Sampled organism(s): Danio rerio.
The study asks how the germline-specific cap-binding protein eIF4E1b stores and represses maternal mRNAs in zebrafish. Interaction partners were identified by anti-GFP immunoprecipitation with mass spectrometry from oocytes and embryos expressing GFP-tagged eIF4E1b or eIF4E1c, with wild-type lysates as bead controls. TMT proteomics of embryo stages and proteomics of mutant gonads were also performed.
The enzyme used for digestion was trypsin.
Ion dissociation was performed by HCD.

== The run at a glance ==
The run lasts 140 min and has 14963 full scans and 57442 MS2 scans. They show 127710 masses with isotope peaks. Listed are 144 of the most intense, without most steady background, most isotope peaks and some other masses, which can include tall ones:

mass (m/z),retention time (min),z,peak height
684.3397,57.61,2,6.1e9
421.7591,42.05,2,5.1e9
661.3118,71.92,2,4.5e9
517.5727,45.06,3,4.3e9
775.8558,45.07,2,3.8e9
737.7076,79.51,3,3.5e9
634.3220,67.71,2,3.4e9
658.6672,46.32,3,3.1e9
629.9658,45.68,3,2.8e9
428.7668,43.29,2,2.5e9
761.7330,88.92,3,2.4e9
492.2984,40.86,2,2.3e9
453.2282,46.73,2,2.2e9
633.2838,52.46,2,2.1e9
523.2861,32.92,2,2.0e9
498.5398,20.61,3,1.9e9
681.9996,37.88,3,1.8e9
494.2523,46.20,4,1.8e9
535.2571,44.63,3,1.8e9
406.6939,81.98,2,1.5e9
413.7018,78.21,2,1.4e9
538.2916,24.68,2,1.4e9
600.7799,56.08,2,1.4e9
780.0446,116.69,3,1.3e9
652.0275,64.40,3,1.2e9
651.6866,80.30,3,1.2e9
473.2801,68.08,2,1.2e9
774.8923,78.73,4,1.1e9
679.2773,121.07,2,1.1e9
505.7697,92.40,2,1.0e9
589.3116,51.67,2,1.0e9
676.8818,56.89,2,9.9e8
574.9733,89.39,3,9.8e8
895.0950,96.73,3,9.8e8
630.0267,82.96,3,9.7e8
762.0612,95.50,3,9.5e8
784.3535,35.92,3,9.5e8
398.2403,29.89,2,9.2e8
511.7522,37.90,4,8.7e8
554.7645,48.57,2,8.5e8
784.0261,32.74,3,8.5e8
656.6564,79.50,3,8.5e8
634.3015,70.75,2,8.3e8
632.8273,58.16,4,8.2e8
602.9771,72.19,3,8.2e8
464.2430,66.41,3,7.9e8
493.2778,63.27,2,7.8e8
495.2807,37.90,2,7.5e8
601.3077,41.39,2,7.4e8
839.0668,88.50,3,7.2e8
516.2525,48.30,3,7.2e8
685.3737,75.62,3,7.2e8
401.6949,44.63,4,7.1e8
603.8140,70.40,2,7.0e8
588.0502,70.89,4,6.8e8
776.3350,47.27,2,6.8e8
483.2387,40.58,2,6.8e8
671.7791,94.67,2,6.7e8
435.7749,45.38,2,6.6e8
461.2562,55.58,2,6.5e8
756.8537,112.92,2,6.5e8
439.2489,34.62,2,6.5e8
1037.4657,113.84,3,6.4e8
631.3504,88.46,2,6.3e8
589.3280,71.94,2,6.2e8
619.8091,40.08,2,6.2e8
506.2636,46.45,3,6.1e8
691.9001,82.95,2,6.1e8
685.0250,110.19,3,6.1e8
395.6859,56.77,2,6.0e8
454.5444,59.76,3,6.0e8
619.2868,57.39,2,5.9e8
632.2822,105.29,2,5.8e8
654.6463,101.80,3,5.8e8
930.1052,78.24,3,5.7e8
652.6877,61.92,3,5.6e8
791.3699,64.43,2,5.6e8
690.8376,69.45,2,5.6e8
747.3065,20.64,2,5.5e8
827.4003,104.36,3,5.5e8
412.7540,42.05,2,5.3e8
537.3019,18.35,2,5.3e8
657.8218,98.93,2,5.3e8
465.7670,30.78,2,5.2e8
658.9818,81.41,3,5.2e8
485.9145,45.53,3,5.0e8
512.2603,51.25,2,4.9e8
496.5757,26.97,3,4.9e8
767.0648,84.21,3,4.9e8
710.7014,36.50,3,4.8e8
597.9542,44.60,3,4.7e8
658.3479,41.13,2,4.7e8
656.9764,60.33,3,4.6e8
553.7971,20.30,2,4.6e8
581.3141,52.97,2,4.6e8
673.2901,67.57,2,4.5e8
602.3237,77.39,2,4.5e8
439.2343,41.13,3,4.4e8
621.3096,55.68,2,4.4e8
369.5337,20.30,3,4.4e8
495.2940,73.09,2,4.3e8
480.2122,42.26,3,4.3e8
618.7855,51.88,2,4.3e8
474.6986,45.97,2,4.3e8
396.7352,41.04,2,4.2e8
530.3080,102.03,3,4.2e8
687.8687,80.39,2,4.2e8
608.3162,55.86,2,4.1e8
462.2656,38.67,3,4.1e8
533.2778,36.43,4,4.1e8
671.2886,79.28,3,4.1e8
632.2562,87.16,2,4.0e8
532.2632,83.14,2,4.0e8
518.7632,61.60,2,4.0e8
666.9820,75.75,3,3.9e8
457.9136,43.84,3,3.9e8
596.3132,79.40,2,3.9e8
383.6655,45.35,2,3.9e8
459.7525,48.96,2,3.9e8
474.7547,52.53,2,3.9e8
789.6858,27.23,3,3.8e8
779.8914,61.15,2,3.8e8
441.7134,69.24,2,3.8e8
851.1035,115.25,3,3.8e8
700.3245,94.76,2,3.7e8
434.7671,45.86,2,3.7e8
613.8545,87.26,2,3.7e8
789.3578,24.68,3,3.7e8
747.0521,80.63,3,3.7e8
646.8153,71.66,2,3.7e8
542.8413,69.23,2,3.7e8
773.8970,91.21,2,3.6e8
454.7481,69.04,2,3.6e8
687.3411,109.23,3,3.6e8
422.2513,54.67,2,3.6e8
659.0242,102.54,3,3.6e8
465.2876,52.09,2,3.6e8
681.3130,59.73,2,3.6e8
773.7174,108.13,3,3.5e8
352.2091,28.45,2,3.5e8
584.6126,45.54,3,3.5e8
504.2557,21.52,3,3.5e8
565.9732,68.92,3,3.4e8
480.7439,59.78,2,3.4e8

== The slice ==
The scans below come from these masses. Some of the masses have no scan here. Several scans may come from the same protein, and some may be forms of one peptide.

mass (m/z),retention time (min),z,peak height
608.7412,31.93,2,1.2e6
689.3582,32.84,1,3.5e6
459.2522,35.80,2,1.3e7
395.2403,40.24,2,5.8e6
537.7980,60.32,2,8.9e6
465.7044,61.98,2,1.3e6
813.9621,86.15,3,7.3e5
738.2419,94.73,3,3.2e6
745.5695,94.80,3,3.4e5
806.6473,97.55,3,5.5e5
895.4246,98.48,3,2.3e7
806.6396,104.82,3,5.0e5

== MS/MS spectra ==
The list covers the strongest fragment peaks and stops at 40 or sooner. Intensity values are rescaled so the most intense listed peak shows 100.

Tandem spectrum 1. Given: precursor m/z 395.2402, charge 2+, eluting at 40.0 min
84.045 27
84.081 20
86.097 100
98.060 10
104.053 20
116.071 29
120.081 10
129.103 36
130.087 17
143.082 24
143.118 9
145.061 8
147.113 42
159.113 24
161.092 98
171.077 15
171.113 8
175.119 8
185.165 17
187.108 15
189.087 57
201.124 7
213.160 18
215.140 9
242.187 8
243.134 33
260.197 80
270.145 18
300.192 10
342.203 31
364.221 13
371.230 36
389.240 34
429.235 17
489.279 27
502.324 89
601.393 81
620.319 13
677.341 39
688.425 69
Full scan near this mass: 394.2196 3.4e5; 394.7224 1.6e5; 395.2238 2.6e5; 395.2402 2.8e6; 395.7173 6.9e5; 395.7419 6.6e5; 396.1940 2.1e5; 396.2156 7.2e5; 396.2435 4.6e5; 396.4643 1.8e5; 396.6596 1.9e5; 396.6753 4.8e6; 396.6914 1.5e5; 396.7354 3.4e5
Candidate: TSVIELK - 0.99
Protein: Uncharacterized protein si:dkey-88l16.3 isoform X1 (si:dkey-88l16.3, A0AC58GLH5)
Peak annotations: 84.045 is immonium E-18, 84.081 is immonium K-17, 86.097 is immonium L/I, 129.103 is y1-18, 130.087 is y1-17, 147.113 is y1, 159.113 is internal SV-28, 161.092 is a2, 171.077 is b2-18, 185.165 is internal VI-28, 187.108 is internal SV, 189.087 is b2, 213.160 is internal VI, 215.140 is internal IE-28, 242.187 is y2-18, 243.134 is internal IE, 260.197 is y2, 270.145 is b3-18, 300.192 is internal SVI, 342.203 is internal VIE, 371.230 is y3-18, 389.240 is y3, 429.235 is internal SVIE, 502.324 is y4, 601.393 is y5, 688.425 is y6

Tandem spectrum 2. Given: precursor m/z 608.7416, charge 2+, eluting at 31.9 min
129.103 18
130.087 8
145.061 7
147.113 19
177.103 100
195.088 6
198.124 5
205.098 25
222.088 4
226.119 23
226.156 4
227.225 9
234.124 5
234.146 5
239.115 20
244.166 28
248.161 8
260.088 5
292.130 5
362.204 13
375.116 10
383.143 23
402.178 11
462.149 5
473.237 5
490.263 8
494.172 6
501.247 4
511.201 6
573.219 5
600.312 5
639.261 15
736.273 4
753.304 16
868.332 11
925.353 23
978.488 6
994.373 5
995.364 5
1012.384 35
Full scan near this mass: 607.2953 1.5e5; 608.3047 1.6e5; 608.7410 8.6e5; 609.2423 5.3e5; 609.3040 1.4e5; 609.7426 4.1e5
Candidate: GFSGDNC[+45.9877]QNTK - 0.90
Protein: Uncharacterized protein si:dkey-88l16.3 isoform X1 (si:dkey-88l16.3, A0AC58GLH5)
Peak annotations: 129.103 is y1-18, 130.087 is y1-17, 145.061 is internal SG, 147.113 is y1, 177.103 is a2, 205.098 is b2, 248.161 is y2, 260.088 is internal SGD, 292.130 is b3, 362.204 is y3, 473.237 is y4-17, 490.263 is y4, 639.261 is y5, 736.273 is y6-17, 753.304 is y6, 868.332 is y7, 925.353 is y8, 994.373 is y9-18, 995.364 is y9-17, 1012.384 is y9

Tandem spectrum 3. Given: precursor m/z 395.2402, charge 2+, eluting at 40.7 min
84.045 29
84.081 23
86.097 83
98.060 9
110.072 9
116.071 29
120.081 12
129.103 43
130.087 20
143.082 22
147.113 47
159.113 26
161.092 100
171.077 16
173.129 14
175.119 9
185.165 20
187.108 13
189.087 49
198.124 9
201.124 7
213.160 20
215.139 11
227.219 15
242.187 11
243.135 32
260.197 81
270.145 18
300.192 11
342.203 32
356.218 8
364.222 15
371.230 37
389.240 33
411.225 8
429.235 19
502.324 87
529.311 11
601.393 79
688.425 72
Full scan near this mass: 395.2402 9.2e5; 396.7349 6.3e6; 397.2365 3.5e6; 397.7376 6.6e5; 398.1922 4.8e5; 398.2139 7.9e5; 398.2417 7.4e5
The same precursor as scan 1. Recurring here: that scan's b2, y1, y2, y3, y4, y5 and y6.
Candidate: TSVIELK - 0.99
Protein: Uncharacterized protein si:dkey-88l16.3 isoform X1 (si:dkey-88l16.3, A0AC58GLH5)
Peak annotations: 84.045 is immonium E-18, 84.081 is immonium K-17, 86.097 is immonium L/I, 129.103 is y1-18, 130.087 is y1-17, 147.113 is y1, 159.113 is internal SV-28, 161.092 is a2, 171.077 is b2-18, 185.165 is internal VI-28, 187.108 is internal SV, 189.087 is b2, 213.160 is internal VI, 215.139 is internal IE-28, 242.187 is y2-18, 243.135 is internal IE, 260.197 is y2, 270.145 is b3-18, 300.192 is internal SVI, 342.203 is internal VIE, 356.218 is internal IEL, 371.230 is y3-18, 389.240 is y3, 429.235 is internal SVIE, 502.324 is y4, 601.393 is y5, 688.425 is y6

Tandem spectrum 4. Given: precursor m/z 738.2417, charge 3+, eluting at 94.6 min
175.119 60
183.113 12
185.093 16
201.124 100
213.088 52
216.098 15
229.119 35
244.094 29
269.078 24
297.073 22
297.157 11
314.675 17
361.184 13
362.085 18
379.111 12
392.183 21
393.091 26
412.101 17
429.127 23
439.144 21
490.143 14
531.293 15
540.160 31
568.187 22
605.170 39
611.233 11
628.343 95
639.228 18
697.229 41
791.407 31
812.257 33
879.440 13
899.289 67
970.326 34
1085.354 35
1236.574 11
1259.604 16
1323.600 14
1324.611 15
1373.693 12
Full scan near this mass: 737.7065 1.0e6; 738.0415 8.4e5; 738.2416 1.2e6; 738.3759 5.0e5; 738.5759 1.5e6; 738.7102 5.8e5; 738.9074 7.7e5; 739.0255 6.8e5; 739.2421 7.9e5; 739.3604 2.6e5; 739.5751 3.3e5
Candidate: FC[+45.9877]DQVPDC[+45.9877]QDASDEEC[+45.9877]DR - 0.90
Protein: Uncharacterized protein si:dkey-88l16.3 isoform X1 (si:dkey-88l16.3, A0AC58GLH5)
Peak annotations: 175.119 is y1, 269.078 is a2, 297.073 is b2, 362.085 is internal PDC[+45.9877], 393.091 is internal C[+45.9877]DQ, 412.101 is b3, 439.144 is y3, 490.143 is internal PDC[+45.9877]Q, 540.160 is b4, 568.187 is y4, 605.170 is internal PDC[+45.9877]QD, 611.233 is a5, 639.228 is b5, 697.229 is y5, 812.257 is y6, 899.289 is y7, 970.326 is y8, 1085.354 is y9

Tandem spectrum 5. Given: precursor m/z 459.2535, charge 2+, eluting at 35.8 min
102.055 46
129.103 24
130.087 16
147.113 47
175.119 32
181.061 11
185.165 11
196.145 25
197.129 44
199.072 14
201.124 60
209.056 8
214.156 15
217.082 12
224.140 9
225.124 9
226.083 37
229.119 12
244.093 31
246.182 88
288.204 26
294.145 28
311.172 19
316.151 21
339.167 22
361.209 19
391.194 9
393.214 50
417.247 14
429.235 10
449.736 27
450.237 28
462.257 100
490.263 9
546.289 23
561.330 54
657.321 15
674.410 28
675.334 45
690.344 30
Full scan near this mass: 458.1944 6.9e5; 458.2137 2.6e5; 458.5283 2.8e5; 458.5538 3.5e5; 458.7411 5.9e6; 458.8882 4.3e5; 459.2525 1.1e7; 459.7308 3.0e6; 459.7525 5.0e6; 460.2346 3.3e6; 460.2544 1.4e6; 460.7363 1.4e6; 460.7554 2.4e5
Candidate: ENLVTDVK - 0.99
Protein: Uncharacterized protein si:dkey-88l16.3 isoform X1 (si:dkey-88l16.3, A0AC58GLH5)
Peak annotations: 102.055 is a1, 129.103 is y1-18, 130.087 is y1-17, 147.113 is y1, 199.072 is internal TD-18, 201.124 is internal VT, 217.082 is internal TD, 226.083 is b2-18, 244.093 is b2, 246.182 is y2, 316.151 is internal VTD, 339.167 is b3-18, 361.209 is y3, 429.235 is internal LVTD, 462.257 is y4, 561.330 is y5, 674.410 is y6

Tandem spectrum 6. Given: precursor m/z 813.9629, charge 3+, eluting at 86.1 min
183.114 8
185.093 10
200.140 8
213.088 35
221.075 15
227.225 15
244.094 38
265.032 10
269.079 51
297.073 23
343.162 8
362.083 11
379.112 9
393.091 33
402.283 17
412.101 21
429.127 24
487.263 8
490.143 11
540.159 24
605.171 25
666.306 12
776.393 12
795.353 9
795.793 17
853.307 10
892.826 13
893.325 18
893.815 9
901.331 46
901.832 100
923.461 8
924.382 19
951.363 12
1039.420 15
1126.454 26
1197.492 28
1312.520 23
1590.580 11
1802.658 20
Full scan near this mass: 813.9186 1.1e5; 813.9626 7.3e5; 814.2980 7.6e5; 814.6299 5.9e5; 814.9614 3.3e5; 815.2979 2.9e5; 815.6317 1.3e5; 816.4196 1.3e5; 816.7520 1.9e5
Relative to scan 4, the neutral mass is about 227.16 Da heavier. The peaks in common include that scan's b2, b3 and b4. Shifted by that mass: that scan's y1 to 402.283 (y3 here), y3 to 666.306 (y5 here), y4 to 795.353 (y6 here), y6 to 1039.420 (y8 here), y7 to 1126.454 (y9 here).
Candidate: FC[+45.9877]DQVPDC[+45.9877]QDASDEEC[+45.9877]DRVK - 0.90
Protein: Uncharacterized protein si:dkey-88l16.3 isoform X1 (si:dkey-88l16.3, A0AC58GLH5)
Peak annotations: 185.093 is internal PD-28, 213.088 is internal PD, 244.094 is internal DQ, 265.032 is internal C[+45.9877]D, 269.079 is a2, 297.073 is b2, 343.162 is internal DQV, 362.083 is internal PDC[+45.9877], 393.091 is internal C[+45.9877]DQ, 402.283 is y3, 412.101 is b3, 490.143 is internal PDC[+45.9877]Q, 540.159 is b4, 605.171 is internal PDC[+45.9877]QD, 666.306 is y5, 795.353 is y6, 901.331 is y15^2+, 1039.420 is y8, 1126.454 is y9, 1197.492 is y10, 1312.520 is y11

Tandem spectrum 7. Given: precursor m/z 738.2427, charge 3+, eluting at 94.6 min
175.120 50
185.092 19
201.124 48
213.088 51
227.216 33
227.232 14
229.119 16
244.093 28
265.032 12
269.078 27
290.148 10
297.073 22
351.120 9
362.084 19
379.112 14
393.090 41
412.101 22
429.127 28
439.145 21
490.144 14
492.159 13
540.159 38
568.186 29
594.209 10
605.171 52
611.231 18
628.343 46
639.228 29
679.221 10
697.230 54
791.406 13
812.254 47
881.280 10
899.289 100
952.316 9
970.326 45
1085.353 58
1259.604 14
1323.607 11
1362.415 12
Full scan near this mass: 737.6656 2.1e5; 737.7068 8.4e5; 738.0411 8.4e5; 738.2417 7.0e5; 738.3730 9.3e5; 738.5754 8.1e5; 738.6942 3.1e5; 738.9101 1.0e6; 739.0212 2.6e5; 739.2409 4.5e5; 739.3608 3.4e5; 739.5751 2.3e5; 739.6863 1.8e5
Same precursor as scan 4 and at about the same time. The peaks in common include scan 4's y1, y3, y4, y5, y6, y7, y8 and y9.
Candidate: FC[+45.9877]DQVPDC[+45.9877]QDASDEEC[+45.9877]DR - 0.90
Protein: Uncharacterized protein si:dkey-88l16.3 isoform X1 (si:dkey-88l16.3, A0AC58GLH5)
Peak annotations: 175.120 is y1, 185.092 is internal PD-28, 213.088 is internal PD, 244.093 is internal DQ, 265.032 is internal C[+45.9877]D, 269.078 is a2, 290.148 is y2, 297.073 is b2, 362.084 is internal PDC[+45.9877], 393.090 is internal C[+45.9877]DQ, 412.101 is b3, 439.145 is y3, 490.144 is internal PDC[+45.9877]Q, 492.159 is internal C[+45.9877]DQV, 540.159 is b4, 568.186 is y4, 605.171 is internal PDC[+45.9877]QD, 611.231 is a5, 639.228 is b5, 679.221 is y5-18, 697.230 is y5, 812.254 is y6, 881.280 is y7-18, 899.289 is y7, 952.316 is y8-18, 970.326 is y8, 1085.353 is y9, 1362.415 is y11

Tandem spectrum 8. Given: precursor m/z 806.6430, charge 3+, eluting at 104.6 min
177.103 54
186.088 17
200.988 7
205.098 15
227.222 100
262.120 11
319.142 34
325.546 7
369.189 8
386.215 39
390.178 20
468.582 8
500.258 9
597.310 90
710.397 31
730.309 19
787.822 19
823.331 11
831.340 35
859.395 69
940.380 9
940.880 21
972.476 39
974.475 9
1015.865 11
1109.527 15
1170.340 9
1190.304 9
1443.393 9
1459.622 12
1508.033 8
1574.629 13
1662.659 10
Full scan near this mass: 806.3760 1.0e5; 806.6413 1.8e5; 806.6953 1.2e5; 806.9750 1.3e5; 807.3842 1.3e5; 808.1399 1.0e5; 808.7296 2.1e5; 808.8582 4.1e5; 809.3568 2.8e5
Candidate: GFNAC[+45.9877]SMSN[+0.9840]GGC[+45.9877]SHLC[+45.9877]LPNPGGR - 0.90
Protein: Uncharacterized protein si:dkey-88l16.3 isoform X1 (si:dkey-88l16.3, A0AC58GLH5)
Peak annotations: 177.103 is a2, 186.088 is internal NA, 205.098 is b2, 262.120 is internal FN, 319.142 is b3, 369.189 is y4-17, 386.215 is y4, 390.178 is b4, 500.258 is y5, 597.310 is y6, 710.397 is y7, 730.309 is y14^2+, 787.822 is y15^2+, 831.340 is y16^2+, 859.395 is y8, 940.380 is y18^2+, 972.476 is y9, 1109.527 is y10, 1459.622 is y14, 1574.629 is y15

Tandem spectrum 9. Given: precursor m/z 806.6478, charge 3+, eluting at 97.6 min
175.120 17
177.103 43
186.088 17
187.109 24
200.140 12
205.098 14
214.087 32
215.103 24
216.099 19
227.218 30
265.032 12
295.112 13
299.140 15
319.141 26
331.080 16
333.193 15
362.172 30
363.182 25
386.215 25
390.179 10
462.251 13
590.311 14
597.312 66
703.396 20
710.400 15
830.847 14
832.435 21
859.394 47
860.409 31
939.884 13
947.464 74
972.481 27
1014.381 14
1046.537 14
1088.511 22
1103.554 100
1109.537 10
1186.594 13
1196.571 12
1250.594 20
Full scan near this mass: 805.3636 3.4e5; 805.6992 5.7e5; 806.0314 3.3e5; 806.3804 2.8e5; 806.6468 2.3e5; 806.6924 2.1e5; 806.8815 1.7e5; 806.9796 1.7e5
Candidate: GFNAC[+45.9877]SMSNGGC[+45.9877]SHLC[+45.9877]LPNPGGR picked at isotope +1 - 0.90
Protein: Uncharacterized protein si:dkey-88l16.3 isoform X1 (si:dkey-88l16.3, A0AC58GLH5)
Peak annotations: 175.120 is y1, 177.103 is a2, 205.098 is b2, 319.141 is b3, 386.215 is y4, 390.179 is b4, 597.312 is y6, 710.400 is y7, 830.847 is y16^2+, 859.394 is y8, 939.884 is y18^2+, 972.481 is y9, 1014.381 is y19^2+, 1109.537 is y10, 1196.571 is y11

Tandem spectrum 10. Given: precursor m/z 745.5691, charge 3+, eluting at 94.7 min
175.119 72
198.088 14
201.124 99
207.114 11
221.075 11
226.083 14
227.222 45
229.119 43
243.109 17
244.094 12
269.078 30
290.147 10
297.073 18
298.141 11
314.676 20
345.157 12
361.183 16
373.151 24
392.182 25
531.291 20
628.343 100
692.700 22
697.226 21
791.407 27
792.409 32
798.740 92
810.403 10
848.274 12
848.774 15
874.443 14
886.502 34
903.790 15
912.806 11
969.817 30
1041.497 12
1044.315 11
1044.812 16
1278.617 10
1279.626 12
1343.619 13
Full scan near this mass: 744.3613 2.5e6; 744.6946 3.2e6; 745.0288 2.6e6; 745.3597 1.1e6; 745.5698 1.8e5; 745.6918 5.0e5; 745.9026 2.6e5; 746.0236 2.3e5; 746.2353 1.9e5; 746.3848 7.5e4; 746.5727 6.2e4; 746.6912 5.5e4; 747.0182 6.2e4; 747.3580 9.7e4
Candidate: FC[Methylthio]DQVPDC[Methylthio]QDASDEEC[Methylthio]DR with a sodium ion in place of a proton (+21.982 Da); the site is not settled - 0.40
Protein: Uncharacterized protein si:dkey-88l16.3 isoform X1 (si:dkey-88l16.3, A0AC58GLH5), if the peptide is right
Peak annotations: 175.119 is y1, 269.078 is a2, 290.147 is y2, 297.073 is b2, 697.226 is y5, 798.740 is y13^2+, 848.274 is y14^2+, 848.774 is y14^2+ isotope, 903.790 is y15-17^2+, 969.817 is y16^2+, 1044.315 is y17^2+, 1044.812 is y17^2+ isotope

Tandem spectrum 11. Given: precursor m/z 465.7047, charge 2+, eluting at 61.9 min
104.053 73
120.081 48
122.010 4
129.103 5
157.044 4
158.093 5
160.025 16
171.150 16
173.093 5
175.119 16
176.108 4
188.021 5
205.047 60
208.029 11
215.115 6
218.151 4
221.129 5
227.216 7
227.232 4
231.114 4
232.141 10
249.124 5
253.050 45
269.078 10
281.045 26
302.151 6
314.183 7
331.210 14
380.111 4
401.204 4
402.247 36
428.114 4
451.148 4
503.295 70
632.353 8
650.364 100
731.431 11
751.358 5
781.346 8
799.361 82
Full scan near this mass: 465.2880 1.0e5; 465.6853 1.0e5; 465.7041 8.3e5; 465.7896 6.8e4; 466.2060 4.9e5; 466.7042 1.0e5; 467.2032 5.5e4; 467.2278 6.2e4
Candidate: MC[+45.9877]FTAVGR - 0.90
Protein: Uncharacterized protein si:dkey-88l16.3 isoform X1 (si:dkey-88l16.3, A0AC58GLH5)
Peak annotations: 104.053 is immonium M, 120.081 is immonium F, 158.093 is y1-17, 173.093 is internal TA, 175.119 is y1, 215.115 is y2-17, 221.129 is internal FT-28, 231.114 is internal FT-18, 232.141 is y2, 249.124 is internal FT, 253.050 is a2, 281.045 is b2, 314.183 is y3-17, 331.210 is y3, 402.247 is y4, 428.114 is b3, 503.295 is y5, 632.353 is y6-18, 650.364 is y6, 781.346 is y7-18, 799.361 is y7

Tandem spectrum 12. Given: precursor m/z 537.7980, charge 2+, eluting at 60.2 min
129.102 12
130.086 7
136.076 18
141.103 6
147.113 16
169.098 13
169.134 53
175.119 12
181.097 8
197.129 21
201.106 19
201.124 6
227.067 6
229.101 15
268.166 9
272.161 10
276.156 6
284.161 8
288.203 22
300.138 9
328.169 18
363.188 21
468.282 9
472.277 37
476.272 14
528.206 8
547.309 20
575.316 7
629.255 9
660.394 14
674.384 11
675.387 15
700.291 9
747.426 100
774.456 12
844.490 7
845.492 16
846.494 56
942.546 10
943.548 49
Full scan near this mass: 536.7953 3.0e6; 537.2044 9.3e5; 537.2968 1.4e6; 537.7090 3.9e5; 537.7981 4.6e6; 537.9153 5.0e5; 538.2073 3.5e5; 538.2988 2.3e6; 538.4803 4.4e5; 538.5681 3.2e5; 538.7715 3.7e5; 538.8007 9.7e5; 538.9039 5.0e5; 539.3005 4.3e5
Candidate: MPVSLALSEK - 0.99
Protein: Uncharacterized protein si:dkey-88l16.3 isoform X1 (si:dkey-88l16.3, A0AC58GLH5)
Peak annotations: 129.102 is y1-18, 130.086 is y1-17, 147.113 is y1, 169.134 is internal PV-28, 197.129 is internal PV, 201.106 is a2, 201.124 is internal SL, 229.101 is b2, 272.161 is internal SLA, 276.156 is y2, 284.161 is internal PVS, 328.169 is b3, 363.188 is y3, 468.282 is internal PVSLA, 472.277 is y9^2+, 476.272 is y4, 547.309 is y5, 660.394 is y6, 747.426 is y7, 846.494 is y8, 943.548 is y9

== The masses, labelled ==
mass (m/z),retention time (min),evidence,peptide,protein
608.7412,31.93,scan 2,GFSGDNC[+45.9877]QNTK,si:dkey-88l16.3
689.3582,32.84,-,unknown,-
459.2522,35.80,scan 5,ENLVTDVK,si:dkey-88l16.3
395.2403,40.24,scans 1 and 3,TSVIELK,si:dkey-88l16.3
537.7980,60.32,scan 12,MPVSLALSEK,si:dkey-88l16.3
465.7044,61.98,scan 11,MC[+45.9877]FTAVGR,si:dkey-88l16.3
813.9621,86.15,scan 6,FC[+45.9877]DQVPDC[+45.9877]QDASDEEC[+45.9877]DRVK,si:dkey-88l16.3
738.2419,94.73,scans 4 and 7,FC[+45.9877]DQVPDC[+45.9877]QDASDEEC[+45.9877]DR,si:dkey-88l16.3
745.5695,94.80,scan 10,"FC[Methylthio]DQVPDC[Methylthio]QDASDEEC[Methylthio]DR plus a sodium ion in place of a proton (+21.982 Da), site not determined (only a guess)","si:dkey-88l16.3, if the peptide is right"
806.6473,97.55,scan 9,GFNAC[+45.9877]SMSNGGC[+45.9877]SHLC[+45.9877]LPNPGGR picked at isotope +1,si:dkey-88l16.3
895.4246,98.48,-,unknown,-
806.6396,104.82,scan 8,GFNAC[+45.9877]SMSN[+0.9840]GGC[+45.9877]SHLC[+45.9877]LPNPGGR,si:dkey-88l16.3

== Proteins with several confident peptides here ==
- Scans 1, 2, 3, 4, 5, 6, 7, 8, 9, 11 and 12: 8 peptides of Uncharacterized protein si:dkey-88l16.3 isoform X1 (si:dkey-88l16.3, A0AC58GLH5). These scans cover residues 3530-3537, 3565-3574, 3647-3653, 3662-3684, 3725-3744, 3807-3817 and 3857-3864 of its 3896 residues. Scan 10 may belong here too.